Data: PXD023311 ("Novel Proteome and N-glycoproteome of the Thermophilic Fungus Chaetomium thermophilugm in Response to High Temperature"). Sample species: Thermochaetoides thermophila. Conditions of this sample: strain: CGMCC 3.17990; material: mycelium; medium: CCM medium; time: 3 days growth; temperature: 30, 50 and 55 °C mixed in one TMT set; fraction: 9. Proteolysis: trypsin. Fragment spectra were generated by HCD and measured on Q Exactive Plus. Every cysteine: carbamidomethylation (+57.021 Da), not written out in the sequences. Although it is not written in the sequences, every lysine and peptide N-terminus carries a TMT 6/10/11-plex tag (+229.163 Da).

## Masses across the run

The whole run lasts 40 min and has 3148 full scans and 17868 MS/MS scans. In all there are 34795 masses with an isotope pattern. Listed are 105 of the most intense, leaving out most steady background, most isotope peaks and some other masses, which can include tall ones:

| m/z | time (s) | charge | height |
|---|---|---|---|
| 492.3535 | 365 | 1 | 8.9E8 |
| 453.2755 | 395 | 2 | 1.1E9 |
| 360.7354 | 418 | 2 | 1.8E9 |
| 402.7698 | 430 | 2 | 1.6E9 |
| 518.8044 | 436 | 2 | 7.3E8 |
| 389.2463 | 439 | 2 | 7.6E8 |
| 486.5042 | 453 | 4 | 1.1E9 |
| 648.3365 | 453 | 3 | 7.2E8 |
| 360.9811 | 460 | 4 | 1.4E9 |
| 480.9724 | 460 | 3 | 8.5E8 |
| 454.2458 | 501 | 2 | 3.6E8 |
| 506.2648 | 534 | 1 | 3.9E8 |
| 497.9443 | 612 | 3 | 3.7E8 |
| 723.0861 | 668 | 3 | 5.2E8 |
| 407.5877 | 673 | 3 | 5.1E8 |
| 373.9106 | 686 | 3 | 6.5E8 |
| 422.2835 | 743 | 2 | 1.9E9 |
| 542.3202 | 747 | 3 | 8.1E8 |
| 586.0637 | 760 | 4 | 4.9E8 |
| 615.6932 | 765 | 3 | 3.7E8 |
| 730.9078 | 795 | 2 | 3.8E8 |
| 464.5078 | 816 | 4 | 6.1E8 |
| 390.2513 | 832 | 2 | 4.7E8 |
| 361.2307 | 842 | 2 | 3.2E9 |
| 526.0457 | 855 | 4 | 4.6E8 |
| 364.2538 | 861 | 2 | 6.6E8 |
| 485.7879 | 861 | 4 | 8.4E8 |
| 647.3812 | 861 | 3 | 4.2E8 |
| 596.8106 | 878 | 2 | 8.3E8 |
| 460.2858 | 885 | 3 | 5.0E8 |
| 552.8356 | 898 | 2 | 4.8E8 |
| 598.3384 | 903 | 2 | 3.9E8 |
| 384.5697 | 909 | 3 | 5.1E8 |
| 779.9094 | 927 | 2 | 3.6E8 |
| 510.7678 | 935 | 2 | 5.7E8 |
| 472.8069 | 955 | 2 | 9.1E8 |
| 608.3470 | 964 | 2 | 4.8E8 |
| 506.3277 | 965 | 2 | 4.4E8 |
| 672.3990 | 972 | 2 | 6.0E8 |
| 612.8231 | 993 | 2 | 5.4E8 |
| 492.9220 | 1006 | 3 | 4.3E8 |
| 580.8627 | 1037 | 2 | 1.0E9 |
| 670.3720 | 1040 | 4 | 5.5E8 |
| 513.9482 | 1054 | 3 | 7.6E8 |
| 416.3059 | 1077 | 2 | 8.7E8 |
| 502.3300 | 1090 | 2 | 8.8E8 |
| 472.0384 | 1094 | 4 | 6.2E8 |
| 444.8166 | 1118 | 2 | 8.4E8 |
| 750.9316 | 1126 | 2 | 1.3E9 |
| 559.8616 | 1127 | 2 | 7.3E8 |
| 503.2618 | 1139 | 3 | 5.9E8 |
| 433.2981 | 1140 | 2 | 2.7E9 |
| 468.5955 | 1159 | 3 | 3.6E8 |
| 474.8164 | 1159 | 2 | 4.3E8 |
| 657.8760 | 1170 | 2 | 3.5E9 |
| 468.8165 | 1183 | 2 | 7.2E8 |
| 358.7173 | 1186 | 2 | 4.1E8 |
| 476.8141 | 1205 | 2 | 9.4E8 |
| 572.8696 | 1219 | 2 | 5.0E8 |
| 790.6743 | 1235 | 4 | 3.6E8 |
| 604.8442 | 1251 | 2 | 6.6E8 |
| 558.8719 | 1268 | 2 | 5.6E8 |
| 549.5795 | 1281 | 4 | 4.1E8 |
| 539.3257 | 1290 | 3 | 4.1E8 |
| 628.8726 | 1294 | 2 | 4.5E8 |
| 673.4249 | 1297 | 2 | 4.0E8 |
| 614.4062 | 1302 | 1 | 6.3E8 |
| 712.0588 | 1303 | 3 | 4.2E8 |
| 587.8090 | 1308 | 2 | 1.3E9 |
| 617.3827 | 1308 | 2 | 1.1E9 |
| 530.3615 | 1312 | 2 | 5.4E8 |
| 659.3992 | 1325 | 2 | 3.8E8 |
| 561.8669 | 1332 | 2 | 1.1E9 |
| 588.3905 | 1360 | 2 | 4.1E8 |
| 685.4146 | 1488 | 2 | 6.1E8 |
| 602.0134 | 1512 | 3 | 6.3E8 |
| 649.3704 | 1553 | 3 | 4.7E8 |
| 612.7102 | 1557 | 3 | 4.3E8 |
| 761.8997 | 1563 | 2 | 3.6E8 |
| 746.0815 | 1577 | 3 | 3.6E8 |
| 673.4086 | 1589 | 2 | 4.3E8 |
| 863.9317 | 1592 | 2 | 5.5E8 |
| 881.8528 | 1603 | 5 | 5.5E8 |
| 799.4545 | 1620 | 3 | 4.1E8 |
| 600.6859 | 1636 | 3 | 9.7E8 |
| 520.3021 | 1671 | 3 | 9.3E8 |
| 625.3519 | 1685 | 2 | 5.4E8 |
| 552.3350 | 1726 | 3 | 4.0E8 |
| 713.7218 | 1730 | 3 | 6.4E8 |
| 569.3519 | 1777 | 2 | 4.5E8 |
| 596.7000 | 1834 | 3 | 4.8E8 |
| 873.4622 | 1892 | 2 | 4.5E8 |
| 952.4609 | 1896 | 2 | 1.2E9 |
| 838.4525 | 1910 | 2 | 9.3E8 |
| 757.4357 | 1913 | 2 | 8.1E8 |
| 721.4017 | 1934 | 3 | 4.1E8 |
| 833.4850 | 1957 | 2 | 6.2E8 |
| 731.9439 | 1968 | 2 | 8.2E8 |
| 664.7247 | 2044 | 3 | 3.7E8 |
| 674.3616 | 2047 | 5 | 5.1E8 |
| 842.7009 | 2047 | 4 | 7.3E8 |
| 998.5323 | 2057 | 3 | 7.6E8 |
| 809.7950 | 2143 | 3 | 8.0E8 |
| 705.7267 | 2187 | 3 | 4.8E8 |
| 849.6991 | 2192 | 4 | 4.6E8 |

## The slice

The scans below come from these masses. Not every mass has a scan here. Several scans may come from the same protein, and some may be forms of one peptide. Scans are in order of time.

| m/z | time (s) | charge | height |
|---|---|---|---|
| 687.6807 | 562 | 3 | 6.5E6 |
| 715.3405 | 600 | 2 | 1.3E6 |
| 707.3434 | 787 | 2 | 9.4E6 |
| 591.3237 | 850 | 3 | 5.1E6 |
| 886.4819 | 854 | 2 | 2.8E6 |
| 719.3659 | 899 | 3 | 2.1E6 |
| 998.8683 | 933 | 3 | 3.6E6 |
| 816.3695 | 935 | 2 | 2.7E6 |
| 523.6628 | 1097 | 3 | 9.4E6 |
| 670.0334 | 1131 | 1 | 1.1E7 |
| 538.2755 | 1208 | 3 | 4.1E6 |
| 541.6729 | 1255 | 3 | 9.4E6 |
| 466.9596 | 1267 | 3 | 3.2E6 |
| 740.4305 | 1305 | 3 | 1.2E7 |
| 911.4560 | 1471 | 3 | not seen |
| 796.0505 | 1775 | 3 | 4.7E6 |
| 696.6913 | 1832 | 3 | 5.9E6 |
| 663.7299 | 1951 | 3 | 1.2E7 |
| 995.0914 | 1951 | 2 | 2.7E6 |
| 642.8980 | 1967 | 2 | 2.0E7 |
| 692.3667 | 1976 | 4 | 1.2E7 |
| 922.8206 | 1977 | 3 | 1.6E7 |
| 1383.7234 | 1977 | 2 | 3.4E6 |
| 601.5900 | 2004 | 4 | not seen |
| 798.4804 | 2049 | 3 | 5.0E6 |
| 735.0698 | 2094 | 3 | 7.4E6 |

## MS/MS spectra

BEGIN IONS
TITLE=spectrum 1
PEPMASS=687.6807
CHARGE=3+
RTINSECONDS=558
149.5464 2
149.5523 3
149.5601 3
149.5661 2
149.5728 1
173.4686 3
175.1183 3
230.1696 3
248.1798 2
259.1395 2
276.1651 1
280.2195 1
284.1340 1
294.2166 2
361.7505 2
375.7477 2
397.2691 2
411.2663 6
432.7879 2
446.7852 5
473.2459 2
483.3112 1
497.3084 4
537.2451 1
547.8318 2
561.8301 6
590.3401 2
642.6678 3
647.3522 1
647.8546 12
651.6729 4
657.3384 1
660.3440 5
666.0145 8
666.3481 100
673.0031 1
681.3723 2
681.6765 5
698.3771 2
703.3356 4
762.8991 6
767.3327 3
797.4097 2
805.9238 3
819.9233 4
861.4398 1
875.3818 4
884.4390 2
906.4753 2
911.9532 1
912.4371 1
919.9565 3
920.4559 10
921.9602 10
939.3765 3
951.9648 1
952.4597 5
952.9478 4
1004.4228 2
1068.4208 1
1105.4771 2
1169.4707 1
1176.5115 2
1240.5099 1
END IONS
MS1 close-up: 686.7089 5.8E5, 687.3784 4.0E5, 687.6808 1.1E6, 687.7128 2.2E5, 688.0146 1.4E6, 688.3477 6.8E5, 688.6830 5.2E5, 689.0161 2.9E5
Identified fragments:
  175.12 y1
  230.17 intact tag
  259.14 y2-NH3
  276.17 y2
  294.22 b1(2+)
  375.75 b2(2+)
  411.27 b3(2+)
  446.79 b4(2+)
  473.25 y4-CH4SO
  497.31 b5(2+)
  537.25 y4
  561.83 b6(2+)
  590.34 b7(2+)
  647.85 b8(2+)
  666.35 precursor-CH4SO(3+)
  681.68 precursor-H2O(3+)
  698.38 b9(2+)
  703.34 y6-CH4SO
  762.90 b10(2+)
  767.33 y6
  819.92 b11(2+)
  875.38 y8-CH4SO
  884.44 b12-H2O(2+)
  939.38 y8
  1004.42 y9-CH4SO
  1068.42 y9
  1105.48 y10-CH4SO
  1169.47 y10
  1176.51 y11-CH4SO
  1240.51 y11
Candidate peptides:
* KYAATEGDTENM[Oxidation]TR (99%)
Source protein: Proteasome subunit beta (CTHT_0003730, G0RZP8, Chaetomium thermophilum)

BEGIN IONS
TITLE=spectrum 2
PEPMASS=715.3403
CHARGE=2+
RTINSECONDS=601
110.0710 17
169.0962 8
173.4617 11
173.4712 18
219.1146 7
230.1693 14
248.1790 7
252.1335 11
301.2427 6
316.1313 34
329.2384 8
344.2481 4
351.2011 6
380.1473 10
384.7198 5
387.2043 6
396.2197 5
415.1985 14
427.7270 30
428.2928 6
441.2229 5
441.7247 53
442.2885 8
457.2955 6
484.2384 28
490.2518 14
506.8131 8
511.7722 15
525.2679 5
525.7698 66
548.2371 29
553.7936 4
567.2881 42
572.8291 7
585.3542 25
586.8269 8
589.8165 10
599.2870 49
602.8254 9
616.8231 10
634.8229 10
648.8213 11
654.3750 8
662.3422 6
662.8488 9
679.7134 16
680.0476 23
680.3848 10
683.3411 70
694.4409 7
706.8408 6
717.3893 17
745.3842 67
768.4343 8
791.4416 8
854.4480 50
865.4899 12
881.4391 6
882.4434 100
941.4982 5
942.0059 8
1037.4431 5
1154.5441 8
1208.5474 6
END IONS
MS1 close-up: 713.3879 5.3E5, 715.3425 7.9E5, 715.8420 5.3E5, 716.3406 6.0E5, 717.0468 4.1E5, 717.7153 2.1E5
Identified fragments:
  110.07 imm H
  169.10 PA internal
  230.17 intact tag
  301.24 a1
  316.13 PAM[Oxidation] internal
  329.24 b1
  380.15 y3
  415.20 PAM[Oxidation]V internal
  441.72 b6(2+)
  457.30 b3
  484.24 y5-CH4SO
  490.25 b7(2+)
  525.77 b8(2+)
  548.24 y5
  585.35 b4
  599.29 b9(2+)
  648.82 b10(2+)
  683.34 precursor-CH4SO(2+)
  717.39 a5
  745.38 b5
  854.45 a6
  882.44 b6
  1037.44 y10-CH4SO
Candidate peptides:
* VGAQCHPAM[Oxidation]VD (99%)
Source protein: Dienelactone hydrolase domain-containing protein (CTHT_0013300, G0S1E4, Chaetomium thermophilum)

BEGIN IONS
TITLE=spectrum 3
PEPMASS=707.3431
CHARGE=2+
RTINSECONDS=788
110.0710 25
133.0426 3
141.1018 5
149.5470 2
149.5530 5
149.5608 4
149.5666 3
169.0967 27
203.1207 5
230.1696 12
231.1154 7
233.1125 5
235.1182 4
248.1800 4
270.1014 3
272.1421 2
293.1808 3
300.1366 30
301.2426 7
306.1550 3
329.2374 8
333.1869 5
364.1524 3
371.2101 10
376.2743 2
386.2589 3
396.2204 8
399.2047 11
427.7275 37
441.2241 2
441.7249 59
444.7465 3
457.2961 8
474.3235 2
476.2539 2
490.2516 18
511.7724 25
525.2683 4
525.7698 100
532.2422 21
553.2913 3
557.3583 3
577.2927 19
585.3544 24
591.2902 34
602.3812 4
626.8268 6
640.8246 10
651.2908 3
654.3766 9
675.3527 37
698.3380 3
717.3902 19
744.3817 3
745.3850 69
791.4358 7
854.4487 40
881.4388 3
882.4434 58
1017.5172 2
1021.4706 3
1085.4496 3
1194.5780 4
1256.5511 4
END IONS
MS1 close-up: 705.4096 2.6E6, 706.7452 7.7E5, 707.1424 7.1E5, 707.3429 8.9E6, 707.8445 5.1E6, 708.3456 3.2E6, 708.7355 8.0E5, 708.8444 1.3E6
Compared with scan 2, this peptide measures about 15.99 Da lighter. The peaks in common include scan 2's b1, b3, b4, b5, b6, b6(2+), b7(2+) and b8(2+). Shifted by that mass, divided by the ion's charge: that scan's b9(2+) to 591.29, b10(2+) to 640.82, y3 to 364.15, y5 to 532.24.
Identified fragments:
  110.07 imm H
  133.04 imm C(cam)
  141.10 PA-CO internal
  169.10 PA internal
  203.12 MV-CO internal
  230.17 intact tag
  231.12 MV internal
  233.11 y2
  235.12 HP internal
  300.14 PAM internal
  301.24 a1
  306.16 HPA internal
  329.24 b1
  364.15 y3
  386.26 b2
  399.20 PAMV internal
  441.72 b6(2+)
  457.30 b3
  490.25 b7(2+)
  525.77 b8(2+)
  532.24 y5
  557.36 a4
  585.35 b4
  591.29 b9(2+)
  640.82 b10(2+)
  651.29 y6-H2O
  698.34 precursor-H2O(2+)
  717.39 a5
  745.39 b5
  854.45 a6
  882.44 b6
  1085.45 y10
Candidate peptides:
* VGAQCHPAMVD (99%)
Source protein: Dienelactone hydrolase domain-containing protein (CTHT_0013300, G0S1E4, Chaetomium thermophilum)

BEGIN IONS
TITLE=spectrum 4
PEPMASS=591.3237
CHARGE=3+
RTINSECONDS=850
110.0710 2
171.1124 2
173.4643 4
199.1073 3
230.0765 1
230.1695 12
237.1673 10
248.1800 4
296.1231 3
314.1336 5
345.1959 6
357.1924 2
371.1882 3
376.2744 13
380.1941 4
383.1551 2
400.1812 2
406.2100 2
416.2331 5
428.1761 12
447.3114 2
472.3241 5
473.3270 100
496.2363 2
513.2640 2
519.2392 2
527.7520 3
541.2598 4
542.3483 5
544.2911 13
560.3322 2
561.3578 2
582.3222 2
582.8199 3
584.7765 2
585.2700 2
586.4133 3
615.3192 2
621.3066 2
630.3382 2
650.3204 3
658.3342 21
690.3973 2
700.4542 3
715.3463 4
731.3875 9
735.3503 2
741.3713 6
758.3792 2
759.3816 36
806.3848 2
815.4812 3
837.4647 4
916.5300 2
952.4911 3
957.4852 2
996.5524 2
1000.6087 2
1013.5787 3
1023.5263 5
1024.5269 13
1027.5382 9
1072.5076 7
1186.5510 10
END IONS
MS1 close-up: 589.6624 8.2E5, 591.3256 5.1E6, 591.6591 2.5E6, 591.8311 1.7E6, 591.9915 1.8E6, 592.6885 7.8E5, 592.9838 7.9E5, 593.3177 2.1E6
Identified fragments:
  171.11 TP-CO internal
  199.11 TP internal
  230.08 DN internal
  230.17 intact tag
  237.17 y2(2+)
  296.12 PTD-H2O internal
  314.13 PTD internal
  345.20 b1
  376.27 y1
  416.23 b2
  428.18 PTDN internal
  473.33 y2
  541.26 PTDNI internal
  544.29 b3
  586.41 y3
  630.34 a4
  658.33 b4
  700.45 y4
  731.39 a5
  741.37 b5-H2O
  759.38 b5
  815.48 y5
  916.53 y6
  957.49 b7
  996.55 y7-NH3
  1013.58 y7
  1072.51 b8
  1186.55 b9
Candidate peptides:
* DAQNTPTDNIPK (99%)
Source protein: Putative bud site selection protein (CTHT_0023130, G0S4Q2, Chaetomium thermophilum)

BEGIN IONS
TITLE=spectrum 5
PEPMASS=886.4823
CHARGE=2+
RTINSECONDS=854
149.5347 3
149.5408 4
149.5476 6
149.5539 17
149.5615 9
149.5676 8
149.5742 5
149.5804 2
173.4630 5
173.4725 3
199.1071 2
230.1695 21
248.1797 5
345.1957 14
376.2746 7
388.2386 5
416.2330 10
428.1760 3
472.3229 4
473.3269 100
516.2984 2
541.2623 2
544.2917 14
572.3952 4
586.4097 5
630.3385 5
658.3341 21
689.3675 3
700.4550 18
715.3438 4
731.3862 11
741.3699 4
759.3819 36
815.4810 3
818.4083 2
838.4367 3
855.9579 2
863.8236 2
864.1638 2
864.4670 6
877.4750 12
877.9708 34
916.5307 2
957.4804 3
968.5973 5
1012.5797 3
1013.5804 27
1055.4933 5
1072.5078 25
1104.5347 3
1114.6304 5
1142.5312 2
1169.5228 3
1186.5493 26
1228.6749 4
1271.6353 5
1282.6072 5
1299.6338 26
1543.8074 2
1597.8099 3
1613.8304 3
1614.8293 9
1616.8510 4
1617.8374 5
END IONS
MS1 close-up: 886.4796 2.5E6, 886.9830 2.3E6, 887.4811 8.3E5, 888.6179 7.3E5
Same neutral mass as scan 4, in a different charge state and at about the same time. Recurring here: that scan's b9, y1, y2, y3, y4, y5, y6 and y7.
Identified fragments:
  199.11 TP internal
  230.17 intact tag
  345.20 b1
  376.27 y1
  388.24 a2
  416.23 b2
  428.18 PTDN internal
  473.33 y2
  516.30 a3
  541.26 PTDNI internal
  544.29 b3
  586.41 y3
  630.34 a4
  658.33 b4
  700.46 y4
  731.39 a5
  741.37 b5-H2O
  759.38 b5
  815.48 y5
  877.48 precursor-H2O(2+)
  877.97 precursor-NH3(2+)
  916.53 y6
  957.48 b7
  1013.58 y7
  1072.51 b8
  1114.63 y8
  1169.52 b9-NH3
  1186.55 b9
  1228.67 y9
  1271.64 a10
  1282.61 b10-NH3
  1299.63 b10
Candidate peptides:
* DAQNTPTDNIPK (99%)
Source protein: Putative bud site selection protein (CTHT_0023130, G0S4Q2, Chaetomium thermophilum)

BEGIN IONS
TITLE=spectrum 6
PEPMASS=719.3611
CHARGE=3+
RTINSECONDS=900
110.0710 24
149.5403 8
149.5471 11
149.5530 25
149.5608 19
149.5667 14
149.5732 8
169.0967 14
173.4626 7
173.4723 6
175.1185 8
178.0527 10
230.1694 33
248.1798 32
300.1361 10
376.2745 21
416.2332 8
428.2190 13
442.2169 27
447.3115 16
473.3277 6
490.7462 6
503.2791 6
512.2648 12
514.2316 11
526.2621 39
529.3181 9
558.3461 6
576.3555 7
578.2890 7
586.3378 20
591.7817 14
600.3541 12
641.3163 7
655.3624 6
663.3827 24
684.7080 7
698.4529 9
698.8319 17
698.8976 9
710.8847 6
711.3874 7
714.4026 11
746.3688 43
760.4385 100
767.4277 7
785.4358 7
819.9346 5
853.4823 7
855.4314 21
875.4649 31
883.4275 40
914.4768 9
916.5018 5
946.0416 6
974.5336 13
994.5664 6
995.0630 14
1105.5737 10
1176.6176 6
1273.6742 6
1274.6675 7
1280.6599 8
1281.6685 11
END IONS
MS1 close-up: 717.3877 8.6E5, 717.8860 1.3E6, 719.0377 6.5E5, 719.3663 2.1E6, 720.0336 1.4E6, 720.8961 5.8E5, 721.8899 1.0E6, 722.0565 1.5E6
Identified fragments:
  110.07 imm H
  169.10 PA internal
  230.17 intact tag
  300.14 PAM internal
  376.27 y1
  442.22 b6(2+)
  447.31 y2
  490.75 b7(2+)
  514.23 PAMVD internal
  526.26 b8(2+)
  558.35 y3-H2O
  576.36 y3
  586.34 b4
  591.78 b9(2+)
  641.32 b10(2+)
  663.38 y4
  698.83 b11(2+)
  746.37 b5
  760.44 y5
  855.43 a6
  875.46 y6
  883.43 b6
  974.53 y7
  1105.57 y8
  1176.62 y9
  1273.67 y10
  1274.67 y10+i
Candidate peptides:
* VGAQ[Deamidated]CHPAMVDPSEAK (85%)
* something else (15%)
Source protein: Dienelactone hydrolase domain-containing protein (CTHT_0013300, G0S1E4, Chaetomium thermophilum)

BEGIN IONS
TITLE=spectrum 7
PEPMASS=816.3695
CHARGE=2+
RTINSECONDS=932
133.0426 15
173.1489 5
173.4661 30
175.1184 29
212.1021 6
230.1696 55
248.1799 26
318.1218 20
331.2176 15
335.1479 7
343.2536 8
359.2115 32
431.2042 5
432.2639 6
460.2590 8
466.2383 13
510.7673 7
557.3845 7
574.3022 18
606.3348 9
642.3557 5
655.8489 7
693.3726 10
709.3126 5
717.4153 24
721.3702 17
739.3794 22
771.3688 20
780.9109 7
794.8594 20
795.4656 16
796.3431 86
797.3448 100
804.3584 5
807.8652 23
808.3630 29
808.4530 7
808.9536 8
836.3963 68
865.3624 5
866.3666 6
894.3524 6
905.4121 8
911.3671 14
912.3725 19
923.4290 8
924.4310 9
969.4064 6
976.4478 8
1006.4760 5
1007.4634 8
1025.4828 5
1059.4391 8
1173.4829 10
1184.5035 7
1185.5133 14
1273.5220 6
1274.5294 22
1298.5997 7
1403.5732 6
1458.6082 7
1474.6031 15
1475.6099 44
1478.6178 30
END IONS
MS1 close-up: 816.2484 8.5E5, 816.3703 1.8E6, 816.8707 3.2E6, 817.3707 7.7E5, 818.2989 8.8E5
Identified fragments:
  133.04 imm C(cam)
  175.12 y1
  230.17 intact tag
  318.12 y2-NH3
  331.22 a1
  335.15 y2
  359.21 b1
  431.20 y3-NH3
  432.26 a2
  460.26 b2
  574.30 b3
  693.37 a4
  709.31 y5
  721.37 b4
  796.34 y6
  836.40 b5
  905.41 b6-H2O
  911.37 y7
  923.43 b6
  924.43 b6+i
  1184.50 b8
  1273.52 y10
Candidate peptides:
* ETNFN[Deamidated]STCICR (99%)
Source protein: Putative bud site selection protein (CTHT_0023130, G0S4Q2, Chaetomium thermophilum)

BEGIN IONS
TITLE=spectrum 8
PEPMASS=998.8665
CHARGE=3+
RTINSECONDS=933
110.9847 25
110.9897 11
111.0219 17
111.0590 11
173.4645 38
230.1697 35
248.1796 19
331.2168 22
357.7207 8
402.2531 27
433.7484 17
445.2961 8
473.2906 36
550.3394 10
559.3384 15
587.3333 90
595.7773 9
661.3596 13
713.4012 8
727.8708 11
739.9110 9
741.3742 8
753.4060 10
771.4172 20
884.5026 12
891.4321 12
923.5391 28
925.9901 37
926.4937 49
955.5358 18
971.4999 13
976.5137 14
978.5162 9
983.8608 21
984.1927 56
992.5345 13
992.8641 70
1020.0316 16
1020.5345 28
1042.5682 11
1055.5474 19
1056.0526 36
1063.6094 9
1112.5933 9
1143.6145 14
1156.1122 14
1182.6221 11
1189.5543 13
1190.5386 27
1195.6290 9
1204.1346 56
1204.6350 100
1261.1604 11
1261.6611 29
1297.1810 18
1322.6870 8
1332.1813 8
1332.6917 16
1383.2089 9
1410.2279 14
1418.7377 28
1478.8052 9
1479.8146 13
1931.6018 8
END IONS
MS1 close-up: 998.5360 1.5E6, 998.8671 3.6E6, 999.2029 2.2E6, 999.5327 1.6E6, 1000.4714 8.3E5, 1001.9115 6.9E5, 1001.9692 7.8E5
Identified fragments:
  230.17 intact tag
  331.22 b1
  402.25 b2
  445.30 a3
  473.29 b3
  550.34 y3
  559.34 a4
  587.33 b4
  713.40 y4
  739.91 y11(2+)
  753.41 b6-H2O
  771.42 b6
  884.50 b7
  923.54 y6
  925.99 y15(2+)
  926.49 y15(2+)+i
  955.54 b8
  976.51 y16(2+)
  992.53 precursor-H2O(3+)
  992.86 precursor-NH3(3+)
  1020.03 y17(2+)
  1020.53 y17(2+)+i
  1042.57 b9
  1055.55 y18(2+)
  1056.05 y18(2+)+i
  1143.61 b10
  1195.63 y21-NH3(2+)
  1204.13 y21(2+)
  1204.64 y21(2+)+i
  1261.16 y22(2+)
  1261.66 y22(2+)+i
  1332.18 y24(2+)
  1332.69 y24(2+)+i
  1478.81 y11
  1479.81 y11+i
Candidate peptides:
* TAANPSLASTPSSTPTNSRPLYSSK selected as M+1 (99%)
Source protein: LsmAD domain-containing protein (CTHT_0015730, G0S224, Chaetomium thermophilum)

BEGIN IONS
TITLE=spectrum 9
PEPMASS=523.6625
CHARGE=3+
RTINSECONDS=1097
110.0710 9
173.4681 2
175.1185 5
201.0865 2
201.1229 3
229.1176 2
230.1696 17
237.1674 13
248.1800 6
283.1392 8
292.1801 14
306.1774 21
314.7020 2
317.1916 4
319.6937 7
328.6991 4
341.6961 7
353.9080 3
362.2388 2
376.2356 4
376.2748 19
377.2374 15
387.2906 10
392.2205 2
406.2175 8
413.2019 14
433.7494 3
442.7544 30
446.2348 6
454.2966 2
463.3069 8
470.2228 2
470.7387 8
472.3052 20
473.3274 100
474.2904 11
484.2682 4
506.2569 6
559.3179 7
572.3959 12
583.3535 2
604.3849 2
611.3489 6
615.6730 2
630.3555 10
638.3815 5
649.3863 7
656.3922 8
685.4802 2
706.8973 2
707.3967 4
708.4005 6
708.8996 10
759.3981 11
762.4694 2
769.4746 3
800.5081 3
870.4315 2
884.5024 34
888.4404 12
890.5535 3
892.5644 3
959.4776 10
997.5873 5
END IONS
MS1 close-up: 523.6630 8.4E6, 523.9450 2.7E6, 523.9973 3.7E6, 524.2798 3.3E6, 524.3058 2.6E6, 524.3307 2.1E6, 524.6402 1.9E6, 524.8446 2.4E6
Identified fragments:
  230.17 intact tag
  237.17 y2(2+)
  376.27 y1
  472.31 b2
  473.33 y2
Candidate peptides:
* EIVGNLQLPK (80%)
* something else (20%)
Source protein: ATP-dependent DNA helicase II subunit 1 (CTHT_0032510, G0S575, Chaetomium thermophilum), if the peptide is right
Looks chimeric with: FPHAEEALEAAR/3 at m/z 523.94, with y1 175.12, y3 317.19, y4 446.23, b2 474.29, y5 559.32, b3 611.35, y6 630.36, y7 759.40, y8 888.44, y9 959.48

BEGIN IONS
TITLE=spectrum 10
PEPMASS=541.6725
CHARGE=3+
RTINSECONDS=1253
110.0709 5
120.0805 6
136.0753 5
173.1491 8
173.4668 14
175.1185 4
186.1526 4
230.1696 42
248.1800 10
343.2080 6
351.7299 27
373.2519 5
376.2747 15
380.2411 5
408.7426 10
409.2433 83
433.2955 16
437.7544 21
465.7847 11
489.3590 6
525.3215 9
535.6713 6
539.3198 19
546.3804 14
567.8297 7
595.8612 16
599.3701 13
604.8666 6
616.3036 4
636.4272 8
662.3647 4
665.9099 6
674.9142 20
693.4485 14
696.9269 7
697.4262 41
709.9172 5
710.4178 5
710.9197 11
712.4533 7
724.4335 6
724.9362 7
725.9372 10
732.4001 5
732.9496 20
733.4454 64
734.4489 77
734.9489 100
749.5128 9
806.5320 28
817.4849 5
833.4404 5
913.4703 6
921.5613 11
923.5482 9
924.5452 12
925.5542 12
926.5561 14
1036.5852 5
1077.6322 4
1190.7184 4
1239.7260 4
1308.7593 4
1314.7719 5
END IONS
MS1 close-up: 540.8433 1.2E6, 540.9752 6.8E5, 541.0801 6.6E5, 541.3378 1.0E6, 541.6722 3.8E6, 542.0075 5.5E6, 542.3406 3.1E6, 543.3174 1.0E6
Identified fragments:
  120.08 imm F
  230.17 intact tag
  376.27 y1
  465.78 b4(2+)
  489.36 y2
  535.67 precursor-H2O(3+)
  539.32 b5(2+)
  546.38 y3
  567.83 b6(2+)
  693.45 y4
  1036.59 y7
  1077.63 b5
Candidate peptides:
* KEDVFGLK (85%)
* something else (15%)
Source protein: Exonuclease V-like protein (CTHT_0036150, G0S7A4, Chaetomium thermophilum)

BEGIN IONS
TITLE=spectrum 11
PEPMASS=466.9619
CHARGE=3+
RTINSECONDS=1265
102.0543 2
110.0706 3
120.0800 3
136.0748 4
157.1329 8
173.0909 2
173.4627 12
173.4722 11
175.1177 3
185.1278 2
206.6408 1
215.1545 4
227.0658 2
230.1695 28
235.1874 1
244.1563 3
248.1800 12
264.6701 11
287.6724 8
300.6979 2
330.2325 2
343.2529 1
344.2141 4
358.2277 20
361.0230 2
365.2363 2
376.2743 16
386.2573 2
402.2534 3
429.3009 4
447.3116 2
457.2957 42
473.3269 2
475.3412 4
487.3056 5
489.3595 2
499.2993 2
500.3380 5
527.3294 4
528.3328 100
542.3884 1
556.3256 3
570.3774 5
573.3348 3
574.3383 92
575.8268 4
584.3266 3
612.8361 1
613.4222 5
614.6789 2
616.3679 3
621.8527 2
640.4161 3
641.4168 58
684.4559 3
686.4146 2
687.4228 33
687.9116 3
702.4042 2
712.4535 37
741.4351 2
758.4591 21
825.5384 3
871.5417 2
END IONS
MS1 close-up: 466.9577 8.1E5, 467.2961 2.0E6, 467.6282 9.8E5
Identified fragments: none
Candidate peptides: no peptide assigned

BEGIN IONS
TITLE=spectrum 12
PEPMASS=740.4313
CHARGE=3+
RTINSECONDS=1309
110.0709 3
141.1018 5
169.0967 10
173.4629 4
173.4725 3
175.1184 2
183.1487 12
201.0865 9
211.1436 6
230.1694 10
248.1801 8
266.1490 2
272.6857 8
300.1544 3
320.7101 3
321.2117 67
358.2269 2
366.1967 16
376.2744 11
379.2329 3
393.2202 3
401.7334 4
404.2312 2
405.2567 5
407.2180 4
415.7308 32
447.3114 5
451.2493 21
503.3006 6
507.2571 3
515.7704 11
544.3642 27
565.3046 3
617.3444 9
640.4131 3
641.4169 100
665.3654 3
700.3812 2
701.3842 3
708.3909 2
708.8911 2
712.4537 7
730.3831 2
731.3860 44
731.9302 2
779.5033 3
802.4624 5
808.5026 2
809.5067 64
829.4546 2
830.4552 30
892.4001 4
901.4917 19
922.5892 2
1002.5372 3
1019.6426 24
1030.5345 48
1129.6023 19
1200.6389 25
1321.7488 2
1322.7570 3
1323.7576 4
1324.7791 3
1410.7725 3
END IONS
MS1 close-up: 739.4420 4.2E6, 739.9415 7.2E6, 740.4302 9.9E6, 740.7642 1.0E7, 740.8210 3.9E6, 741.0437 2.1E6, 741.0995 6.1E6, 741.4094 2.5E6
Identified fragments:
  141.10 AP-CO internal
  169.10 AP internal
  183.15 PI-CO internal
  201.09 AE internal
  211.14 PI internal
  230.17 intact tag
  266.15 PAP internal
  272.69 y3(2+)
  300.15 VAE internal
  321.21 y4(2+)
  376.27 y1
  379.23 APIP internal
  404.23 b2
  405.26 y6(2+)
  447.31 y2
  503.30 b3
  544.36 y3
  617.34 b4
  641.42 y4
  712.45 y5
  731.39 b5
  802.46 a6
  809.51 y6
  830.46 b6
  901.49 b7
  922.59 y7
  1002.54 a8
  1019.64 y8
  1030.53 b8
  1129.60 b9
  1200.64 b10
  1410.77 b12
Candidate peptides:
* SSVNNVAEVAPIPAPPAK (99%)
Source protein: LsmAD domain-containing protein (CTHT_0015730, G0S224, Chaetomium thermophilum)

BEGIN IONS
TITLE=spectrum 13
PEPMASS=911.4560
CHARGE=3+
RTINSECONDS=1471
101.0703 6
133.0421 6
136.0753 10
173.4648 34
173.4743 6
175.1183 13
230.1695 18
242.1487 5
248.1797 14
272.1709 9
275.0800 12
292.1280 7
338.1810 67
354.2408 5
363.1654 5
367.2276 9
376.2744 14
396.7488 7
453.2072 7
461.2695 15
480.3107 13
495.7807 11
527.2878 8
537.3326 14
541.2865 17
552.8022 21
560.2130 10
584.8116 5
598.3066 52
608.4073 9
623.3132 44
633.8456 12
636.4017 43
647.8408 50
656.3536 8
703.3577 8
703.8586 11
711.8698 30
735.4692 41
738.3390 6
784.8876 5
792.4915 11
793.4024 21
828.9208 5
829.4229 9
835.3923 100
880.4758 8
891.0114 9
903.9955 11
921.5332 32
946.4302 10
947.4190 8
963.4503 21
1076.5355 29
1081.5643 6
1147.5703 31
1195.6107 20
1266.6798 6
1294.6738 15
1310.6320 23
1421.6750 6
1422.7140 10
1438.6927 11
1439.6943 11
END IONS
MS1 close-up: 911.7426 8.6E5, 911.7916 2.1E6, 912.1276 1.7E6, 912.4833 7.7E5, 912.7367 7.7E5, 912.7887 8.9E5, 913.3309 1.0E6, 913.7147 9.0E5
Identified fragments:
  101.07 imm Q
  133.04 imm C(cam)
  136.08 imm Y
  175.12 y1
  230.17 intact tag
  242.15 LQ internal
  275.08 CN internal
  292.13 QY internal
  338.18 y2
  363.17 QYA internal
  367.23 b1
  396.75 b6(2+)
  453.21 y3
  461.27 b7(2+)
  480.31 b2
  537.33 b3
  541.29 b8(2+)
  598.31 b9(2+)
  608.41 a4
  623.31 y5
  636.40 b4
  647.84 b10(2+)
  703.36 b11-NH3(2+)
  703.86 b11-NH3(2+)+i
  711.87 b11(2+)
  735.47 b5
  738.34 y6
  784.89 b12-NH3(2+)
  792.49 b6
  793.40 b12(2+)
  828.92 b13(2+)
  829.42 b13(2+)+i
  835.39 y7
  921.53 b7
  946.43 y8-NH3
  963.45 y8
  1076.54 y9
  1081.56 b8
  1147.57 y10
  1195.61 b9
  1266.68 a10
  1294.67 b10
  1310.63 y11
  1421.68 y12-NH3
  1438.69 y12
  1439.69 y12+i
Candidate peptides:
* HLGVVGECNVQYALQPDGLDYR (99%)
Source protein: Carbamoyl phosphate synthase arginine-specific large chain, mitochondrial (CTHT_0009410, G0S0B3, Chaetomium thermophilum)

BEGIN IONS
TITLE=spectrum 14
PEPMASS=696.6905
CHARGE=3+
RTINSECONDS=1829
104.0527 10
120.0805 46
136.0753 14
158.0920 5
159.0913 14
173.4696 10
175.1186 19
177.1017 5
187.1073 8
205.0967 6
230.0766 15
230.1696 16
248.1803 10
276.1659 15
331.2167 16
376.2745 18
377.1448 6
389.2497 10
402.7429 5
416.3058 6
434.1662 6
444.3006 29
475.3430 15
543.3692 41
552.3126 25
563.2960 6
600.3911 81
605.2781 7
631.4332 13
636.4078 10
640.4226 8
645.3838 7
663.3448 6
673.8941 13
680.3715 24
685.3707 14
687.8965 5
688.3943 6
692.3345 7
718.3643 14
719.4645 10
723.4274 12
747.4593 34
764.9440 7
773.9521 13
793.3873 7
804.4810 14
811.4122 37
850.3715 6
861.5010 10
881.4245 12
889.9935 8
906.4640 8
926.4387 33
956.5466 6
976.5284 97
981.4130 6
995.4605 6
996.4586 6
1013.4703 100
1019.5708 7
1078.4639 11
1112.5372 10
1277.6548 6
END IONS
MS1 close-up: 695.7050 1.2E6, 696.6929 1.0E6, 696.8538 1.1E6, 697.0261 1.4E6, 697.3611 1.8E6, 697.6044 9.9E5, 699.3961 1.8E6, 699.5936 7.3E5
Identified fragments:
  104.05 imm M
  120.08 imm F
  136.08 imm Y
  158.09 y1-NH3
  175.12 y1
  177.10 GF-CO internal
  187.11 VS internal
  205.10 GF internal
  230.08 GGD internal
  230.17 intact tag
  276.17 y2
  331.22 b1
  377.14 FGGD internal
  389.25 y3
  416.31 a2
  444.30 b2
  543.37 b3
  552.31 y4
  600.39 b4
  605.28 y10-H2O(2+)
  663.34 y5-NH3
  680.37 y5
  719.46 a5
  747.46 b5
  804.48 b6
  811.41 y6
  861.50 b7
  926.44 y7
  976.53 b8
  995.46 y8-H2O
  996.46 y8-H2O+i
  1013.47 y8
  1112.54 y9
  1277.65 b11
Candidate peptides:
* TIVGFGGDVSDMQYLTR (99%)
Source protein: Proteasome subunit beta (CTHT_0003730, G0RZP8, Chaetomium thermophilum)

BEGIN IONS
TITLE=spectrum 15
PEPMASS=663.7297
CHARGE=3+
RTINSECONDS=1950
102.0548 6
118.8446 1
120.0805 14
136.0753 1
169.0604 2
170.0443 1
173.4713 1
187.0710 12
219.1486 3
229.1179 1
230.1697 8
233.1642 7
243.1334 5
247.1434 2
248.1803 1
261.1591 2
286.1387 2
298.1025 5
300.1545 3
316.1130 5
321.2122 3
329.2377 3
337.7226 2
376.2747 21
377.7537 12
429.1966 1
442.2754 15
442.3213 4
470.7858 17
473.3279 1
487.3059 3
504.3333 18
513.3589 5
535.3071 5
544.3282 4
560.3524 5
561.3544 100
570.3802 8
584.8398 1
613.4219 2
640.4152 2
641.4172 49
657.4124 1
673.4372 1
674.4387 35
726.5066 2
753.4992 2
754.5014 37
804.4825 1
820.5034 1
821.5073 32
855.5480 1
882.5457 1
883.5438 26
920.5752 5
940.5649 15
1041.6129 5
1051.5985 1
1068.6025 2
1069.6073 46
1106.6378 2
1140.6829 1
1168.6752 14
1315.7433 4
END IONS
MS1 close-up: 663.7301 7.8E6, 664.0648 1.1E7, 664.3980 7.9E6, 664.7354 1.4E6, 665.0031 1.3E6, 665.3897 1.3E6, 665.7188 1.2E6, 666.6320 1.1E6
Identified fragments:
  102.05 imm E
  120.08 imm F
  169.06 EG-H2O internal
  187.07 EG internal
  219.15 VF-CO internal
  229.12 EV internal
  230.17 intact tag
  233.16 FI-CO internal
  243.13 LE internal
  247.14 VF internal
  261.16 FI internal
  286.14 GEV internal
  298.10 EGE-H2O internal
  300.15 LEG internal
  316.11 EGE internal
  329.24 b1
  337.72 y4(2+)
  376.27 y1
  429.20 LEGE internal
  442.32 b2
  487.31 y2-NH3
  504.33 y2
  513.36 b3
  544.33 y3-NH3
  561.35 y3
  570.38 b4
  613.42 a5
  641.42 b5
  657.41 y4-NH3
  674.44 y4
  726.51 a6
  754.50 b6
  804.48 y5-NH3
  821.51 y5
  855.55 a7
  883.54 b7
  920.58 y6
  940.56 b8
  1041.61 a9
  1051.60 b9-H2O
  1069.61 b9
  1106.64 y8
  1140.68 a10
  1168.68 b10
  1315.74 b11
Candidate peptides:
* VLAGALEGEVFIGQK (99%)
Source protein: Centractin (CTHT_0062690, G0SE70, Chaetomium thermophilum)

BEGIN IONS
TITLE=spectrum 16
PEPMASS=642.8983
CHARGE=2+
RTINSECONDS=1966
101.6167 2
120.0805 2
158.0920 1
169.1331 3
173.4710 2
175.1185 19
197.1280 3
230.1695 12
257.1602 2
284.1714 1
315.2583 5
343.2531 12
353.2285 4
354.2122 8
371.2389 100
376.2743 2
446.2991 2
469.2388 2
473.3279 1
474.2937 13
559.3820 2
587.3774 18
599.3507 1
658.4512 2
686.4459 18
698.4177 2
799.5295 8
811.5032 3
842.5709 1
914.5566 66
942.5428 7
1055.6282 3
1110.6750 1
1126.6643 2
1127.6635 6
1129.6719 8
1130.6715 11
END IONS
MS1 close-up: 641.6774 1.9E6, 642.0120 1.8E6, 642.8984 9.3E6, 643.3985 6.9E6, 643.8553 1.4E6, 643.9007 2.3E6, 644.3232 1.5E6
Identified fragments:
  158.09 y1-NH3
  169.13 PV-CO internal
  175.12 y1
  197.13 PV internal
  230.17 intact tag
  257.16 y2-NH3
  315.26 a1
  343.25 b1
  353.23 y3-H2O
  354.21 y3-NH3
  371.24 y3
  446.30 a2
  469.24 y4-NH3
  474.29 b2
  559.38 a3
  587.38 b3
  599.35 y5
  658.45 a4
  686.45 b4
  698.42 y6
  799.53 b5
  811.50 y7
  914.56 b6
  942.54 y8
  1110.68 b8
Candidate peptides:
* LMLVLDPVR (99%)
Source protein: glutamine--tRNA ligase (CTHT_0030930, G0S470, Chaetomium thermophilum)

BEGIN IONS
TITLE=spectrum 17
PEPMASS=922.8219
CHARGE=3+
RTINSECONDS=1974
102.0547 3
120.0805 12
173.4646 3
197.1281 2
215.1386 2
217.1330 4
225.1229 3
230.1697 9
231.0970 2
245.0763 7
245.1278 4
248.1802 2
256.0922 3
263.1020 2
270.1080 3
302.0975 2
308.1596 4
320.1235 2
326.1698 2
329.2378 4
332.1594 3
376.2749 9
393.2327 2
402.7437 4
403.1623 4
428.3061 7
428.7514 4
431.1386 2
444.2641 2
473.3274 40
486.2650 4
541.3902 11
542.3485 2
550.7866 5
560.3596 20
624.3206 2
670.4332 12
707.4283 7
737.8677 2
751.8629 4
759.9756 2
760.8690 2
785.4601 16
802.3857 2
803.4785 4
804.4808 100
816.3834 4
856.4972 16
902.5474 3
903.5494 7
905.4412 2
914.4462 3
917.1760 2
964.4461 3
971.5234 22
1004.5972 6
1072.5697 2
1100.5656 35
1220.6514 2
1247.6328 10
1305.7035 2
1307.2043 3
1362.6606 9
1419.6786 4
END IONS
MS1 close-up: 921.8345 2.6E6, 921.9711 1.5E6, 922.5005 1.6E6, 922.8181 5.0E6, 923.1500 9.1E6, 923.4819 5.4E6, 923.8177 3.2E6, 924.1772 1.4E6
Identified fragments:
  102.05 imm E
  120.08 imm F
  197.13 VP internal
  215.14 LT internal
  217.13 PF-CO internal
  230.17 intact tag
  231.10 TE internal
  245.08 ED internal
  245.13 PF internal
  263.10 FD internal
  302.10 DAD internal
  320.12 FDG internal
  329.24 b1
  332.16 PFS internal
  376.27 y1
  402.74 y5(2+)
  428.31 b2
  431.14 EDAD internal
  473.33 y2
  541.39 b3
  542.35 y3-H2O
  560.36 y3
  670.43 b4
  707.43 y4
  785.46 b5
  804.48 y5
  856.50 b6
  903.55 y6
  971.52 b7
  1004.60 y7
  1072.57 a8
  1100.57 b8
  1247.63 b9
  1362.66 b10
  1419.68 b11
Candidate peptides:
* VVIEDADEFDGTELTVPFSPK (99%)
Source protein: glutamine--tRNA ligase (CTHT_0030930, G0S470, Chaetomium thermophilum)

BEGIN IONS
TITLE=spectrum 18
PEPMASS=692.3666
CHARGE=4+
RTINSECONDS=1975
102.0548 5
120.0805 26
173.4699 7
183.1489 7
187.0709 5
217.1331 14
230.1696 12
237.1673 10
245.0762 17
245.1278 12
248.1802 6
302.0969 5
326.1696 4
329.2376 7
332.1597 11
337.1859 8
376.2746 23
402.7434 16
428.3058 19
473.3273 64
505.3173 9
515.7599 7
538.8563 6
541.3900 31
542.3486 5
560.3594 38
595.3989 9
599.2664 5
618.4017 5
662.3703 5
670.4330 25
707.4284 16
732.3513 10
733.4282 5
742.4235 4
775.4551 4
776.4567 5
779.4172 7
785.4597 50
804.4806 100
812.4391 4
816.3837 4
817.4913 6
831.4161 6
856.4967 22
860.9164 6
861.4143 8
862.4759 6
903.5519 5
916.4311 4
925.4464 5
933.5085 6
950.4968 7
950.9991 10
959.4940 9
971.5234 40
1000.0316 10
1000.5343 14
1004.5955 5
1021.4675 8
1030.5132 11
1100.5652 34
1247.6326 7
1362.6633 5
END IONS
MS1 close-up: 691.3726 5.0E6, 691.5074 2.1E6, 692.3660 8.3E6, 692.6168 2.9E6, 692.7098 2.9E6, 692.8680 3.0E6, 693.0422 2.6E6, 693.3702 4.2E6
The same neutral mass as scan 17, in a different charge state and at about the same time. Shared peaks include that scan's y1, y2, y3, y4, y5, y5(2+), y6 and y7.
Identified fragments:
  102.05 imm E
  120.08 imm F
  187.07 DA internal
  217.13 PF-CO internal
  230.17 intact tag
  237.17 y2(2+)
  245.08 ED internal
  245.13 PF internal
  302.10 DAD internal
  329.24 b1
  332.16 PFS internal
  376.27 y1
  402.74 y5(2+)
  428.31 b2
  473.33 y2
  541.39 b3
  542.35 y3-H2O
  560.36 y3
  670.43 b4
  707.43 y4
  785.46 b5
  804.48 y5
  856.50 b6
  903.55 y6
  971.52 b7
  1004.60 y7
  1100.57 b8
  1247.63 b9
  1362.66 b10
Candidate peptides:
* VVIEDADEFDGTELTVPFSPK (99%)
Source protein: glutamine--tRNA ligase (CTHT_0030930, G0S470, Chaetomium thermophilum)

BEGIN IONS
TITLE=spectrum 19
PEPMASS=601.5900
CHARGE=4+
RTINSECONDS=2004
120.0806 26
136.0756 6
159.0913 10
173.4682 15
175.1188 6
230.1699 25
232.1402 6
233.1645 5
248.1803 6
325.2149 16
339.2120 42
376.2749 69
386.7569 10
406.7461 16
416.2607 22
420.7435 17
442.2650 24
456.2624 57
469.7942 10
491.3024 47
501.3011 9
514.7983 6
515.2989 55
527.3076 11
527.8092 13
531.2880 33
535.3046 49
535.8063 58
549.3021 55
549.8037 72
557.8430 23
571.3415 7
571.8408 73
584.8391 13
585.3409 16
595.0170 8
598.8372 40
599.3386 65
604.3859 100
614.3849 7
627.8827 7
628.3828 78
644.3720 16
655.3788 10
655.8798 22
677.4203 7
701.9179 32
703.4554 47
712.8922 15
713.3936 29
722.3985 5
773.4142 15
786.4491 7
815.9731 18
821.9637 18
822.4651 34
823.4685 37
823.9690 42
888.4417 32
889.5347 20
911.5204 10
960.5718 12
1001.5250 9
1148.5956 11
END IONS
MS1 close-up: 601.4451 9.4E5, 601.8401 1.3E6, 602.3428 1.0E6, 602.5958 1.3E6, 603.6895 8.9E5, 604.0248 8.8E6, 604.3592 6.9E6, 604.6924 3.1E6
Identified fragments:
  120.08 imm F
  175.12 y1
  230.17 intact tag
  232.14 y2
  386.76 b3(2+)
  416.26 y4
  515.30 b5(2+)
  531.29 y5
  571.84 b6(2+)
  628.38 b7(2+)
  644.37 y6
  701.92 b8(2+)
  773.41 y7
  815.97 b10(2+)
  888.44 y8
  1001.53 y9
  1148.60 y10
Candidate peptides:
* KNAPCIIFIDEIDAIGR (99%)
Source protein: Mitochondrial respiratory chain complexes assembly protein rca1-like protein (CTHT_0029080, G0S820, Chaetomium thermophilum)

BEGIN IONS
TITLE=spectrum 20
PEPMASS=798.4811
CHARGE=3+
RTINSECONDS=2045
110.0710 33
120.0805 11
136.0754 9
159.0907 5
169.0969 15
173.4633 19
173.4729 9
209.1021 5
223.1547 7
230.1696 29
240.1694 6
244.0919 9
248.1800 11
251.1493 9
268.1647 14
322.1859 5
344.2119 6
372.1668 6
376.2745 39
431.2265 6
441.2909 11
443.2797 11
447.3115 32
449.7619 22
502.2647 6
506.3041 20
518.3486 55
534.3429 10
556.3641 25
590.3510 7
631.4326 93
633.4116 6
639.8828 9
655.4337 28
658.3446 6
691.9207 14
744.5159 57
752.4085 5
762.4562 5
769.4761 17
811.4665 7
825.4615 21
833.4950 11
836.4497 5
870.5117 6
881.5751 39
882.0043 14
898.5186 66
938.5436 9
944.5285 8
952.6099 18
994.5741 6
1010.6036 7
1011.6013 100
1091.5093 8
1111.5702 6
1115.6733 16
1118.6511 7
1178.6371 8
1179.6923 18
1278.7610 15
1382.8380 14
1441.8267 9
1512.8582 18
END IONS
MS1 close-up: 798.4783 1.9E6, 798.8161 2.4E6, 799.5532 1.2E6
Identified fragments:
  110.07 imm H
  136.08 imm Y
  169.10 PA internal
  209.10 AH internal
  223.15 HL-CO internal
  230.17 intact tag
  244.09 NE internal
  251.15 HL internal
  268.16 PAV internal
  322.19 AHL internal
  344.21 b1
  372.17 YAH internal
  376.27 y1
  431.23 PAVY internal
  441.29 y6(2+)
  443.28 b2
  447.31 y2
  502.26 PAVYA internal
  518.35 y3
  556.36 b3
  631.43 y4
  655.43 b4
  691.92 y11(2+)
  744.52 y5
  769.48 b5
  825.46 b13(2+)
  881.58 y6
  882.00 b14(2+)
  898.52 b6
  938.54 b15(2+)
  952.61 y7
  994.57 b7-NH3
  1011.60 b7
  1115.67 y8
  1179.69 b9
  1278.76 b10
  1382.84 y11
  1441.83 b11
  1512.86 b12
Candidate peptides:
* NVLVNELPAVYAHLLAAK (99%)
Source protein: Sugar phosphate phosphatase (CTHT_0068600, G0SH40, Chaetomium thermophilum)

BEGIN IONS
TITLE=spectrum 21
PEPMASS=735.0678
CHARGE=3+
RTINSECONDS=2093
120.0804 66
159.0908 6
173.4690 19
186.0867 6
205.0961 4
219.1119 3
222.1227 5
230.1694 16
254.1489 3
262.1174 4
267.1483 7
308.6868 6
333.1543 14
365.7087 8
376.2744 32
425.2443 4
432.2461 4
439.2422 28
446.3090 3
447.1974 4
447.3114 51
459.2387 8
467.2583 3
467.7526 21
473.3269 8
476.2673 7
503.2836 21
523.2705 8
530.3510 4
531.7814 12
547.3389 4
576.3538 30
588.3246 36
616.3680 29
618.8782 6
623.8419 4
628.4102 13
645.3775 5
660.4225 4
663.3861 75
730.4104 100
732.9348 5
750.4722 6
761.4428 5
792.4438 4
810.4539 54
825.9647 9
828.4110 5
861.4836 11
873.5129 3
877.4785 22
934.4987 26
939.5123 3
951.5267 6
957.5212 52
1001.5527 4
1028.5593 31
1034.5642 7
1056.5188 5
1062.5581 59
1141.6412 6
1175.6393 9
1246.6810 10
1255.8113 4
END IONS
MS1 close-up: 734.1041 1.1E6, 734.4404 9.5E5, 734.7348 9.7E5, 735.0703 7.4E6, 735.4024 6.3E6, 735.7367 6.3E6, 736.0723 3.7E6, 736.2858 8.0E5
Identified fragments:
  120.08 imm F
  186.09 GQ internal
  205.10 FG internal
  219.11 AF internal
  230.17 intact tag
  262.12 NF internal
  333.15 FGQ internal
  376.27 y1
  432.25 b2
  447.20 NFGQ internal
  447.31 y2
  503.28 b3
  576.35 y3
  616.37 b4
  645.38 y4-H2O
  663.39 y4
  730.41 b5
  792.44 y5-H2O
  810.45 y5
  877.48 b6
  934.50 b7
  939.51 y6-H2O
  957.52 y6
  1028.56 y7
  1034.56 a8
  1062.56 b8
  1141.64 y8
  1175.64 b9
  1246.68 b10
Candidate peptides:
* AMALNFGQLAFFSEAK (99%)
Source protein: Mitochondrial 2-oxoglutarate/malate carrier protein (CTHT_0042630, G0SAK7, Chaetomium thermophilum)

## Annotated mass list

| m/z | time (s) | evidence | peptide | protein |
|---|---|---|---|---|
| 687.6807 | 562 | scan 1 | KYAATEGDTENM[Oxidation]TR | Proteasome subunit beta (G0RZP8) |
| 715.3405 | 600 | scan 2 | VGAQCHPAM[Oxidation]VD | Dienelactone hydrolase domain-containing protein (G0S1E4) |
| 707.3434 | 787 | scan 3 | VGAQCHPAMVD | Dienelactone hydrolase domain-containing protein (G0S1E4) |
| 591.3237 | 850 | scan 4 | DAQNTPTDNIPK | Putative bud site selection protein (G0S4Q2) |
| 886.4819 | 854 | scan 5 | DAQNTPTDNIPK | Putative bud site selection protein (G0S4Q2) |
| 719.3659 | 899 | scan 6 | VGAQ[Deamidated]CHPAMVDPSEAK | Dienelactone hydrolase domain-containing protein (G0S1E4) |
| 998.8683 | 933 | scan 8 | TAANPSLASTPSSTPTNSRPLYSSK selected as M+1 | LsmAD domain-containing protein (G0S224) |
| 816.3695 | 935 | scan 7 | ETNFN[Deamidated]STCICR | Putative bud site selection protein (G0S4Q2) |
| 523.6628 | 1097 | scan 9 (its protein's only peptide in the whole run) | EIVGNLQLPK (uncertain) | ATP-dependent DNA helicase II subunit 1 (G0S575), if the peptide is right (rests on one peptide) |
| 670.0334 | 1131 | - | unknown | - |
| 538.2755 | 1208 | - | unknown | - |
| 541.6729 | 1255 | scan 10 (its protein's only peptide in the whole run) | KEDVFGLK | Exonuclease V-like protein (G0S7A4) (rests on one peptide) |
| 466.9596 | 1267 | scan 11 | unknown | - |
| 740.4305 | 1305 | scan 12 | SSVNNVAEVAPIPAPPAK | LsmAD domain-containing protein (G0S224) |
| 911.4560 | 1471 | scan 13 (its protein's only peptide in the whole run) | HLGVVGECNVQYALQPDGLDYR | Carbamoyl phosphate synthase arginine-specific large chain, mitochondrial (G0S0B3) (rests on one peptide) |
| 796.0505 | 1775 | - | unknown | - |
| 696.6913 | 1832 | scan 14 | TIVGFGGDVSDMQYLTR | Proteasome subunit beta (G0RZP8) |
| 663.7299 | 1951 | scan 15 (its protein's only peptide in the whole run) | VLAGALEGEVFIGQK | Centractin (G0SE70) (rests on one peptide) |
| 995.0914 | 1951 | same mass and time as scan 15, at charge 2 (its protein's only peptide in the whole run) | VLAGALEGEVFIGQK | Centractin (G0SE70) (rests on one peptide) |
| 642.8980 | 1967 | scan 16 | LMLVLDPVR | glutamine--tRNA ligase (G0S470) |
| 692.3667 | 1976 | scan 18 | VVIEDADEFDGTELTVPFSPK | glutamine--tRNA ligase (G0S470) |
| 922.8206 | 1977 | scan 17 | VVIEDADEFDGTELTVPFSPK | glutamine--tRNA ligase (G0S470) |
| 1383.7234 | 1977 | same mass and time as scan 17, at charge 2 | VVIEDADEFDGTELTVPFSPK | glutamine--tRNA ligase (G0S470) |
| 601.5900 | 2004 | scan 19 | KNAPCIIFIDEIDAIGR | Mitochondrial respiratory chain complexes assembly protein rca1-like protein (G0S820) |
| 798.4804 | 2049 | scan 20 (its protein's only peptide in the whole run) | NVLVNELPAVYAHLLAAK | Sugar phosphate phosphatase (G0SH40) (rests on one peptide) |
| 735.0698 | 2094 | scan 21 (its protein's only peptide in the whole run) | AMALNFGQLAFFSEAK | Mitochondrial 2-oxoglutarate/malate carrier protein (G0SAK7) (rests on one peptide) |

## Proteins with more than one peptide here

- Scans 1 and 14: 2 peptides of Proteasome subunit beta (CTHT_0003730, G0RZP8, Chaetomium thermophilum). These scans cover residues 81-97 and 193-206 of its 285 residues.
- Scans 2, 3 and 6: 2 peptides of Dienelactone hydrolase domain-containing protein (CTHT_0013300, G0S1E4, Chaetomium thermophilum). These scans cover residues 252-267 of its 347 residues.
- Scans 4, 5 and 7: 2 peptides of Putative bud site selection protein (CTHT_0023130, G0S4Q2, Chaetomium thermophilum). These scans cover residues 33-44 and 112-122 of its 148 residues.
- Scans 8 and 12: 2 peptides of LsmAD domain-containing protein (CTHT_0015730, G0S224, Chaetomium thermophilum). These scans cover residues 10-34 and 759-776 of its 1092 residues.
- Scans 16, 17 and 18: 2 peptides of glutamine--tRNA ligase (CTHT_0030930, G0S470, Chaetomium thermophilum). These scans cover residues 428-457 of its 655 residues.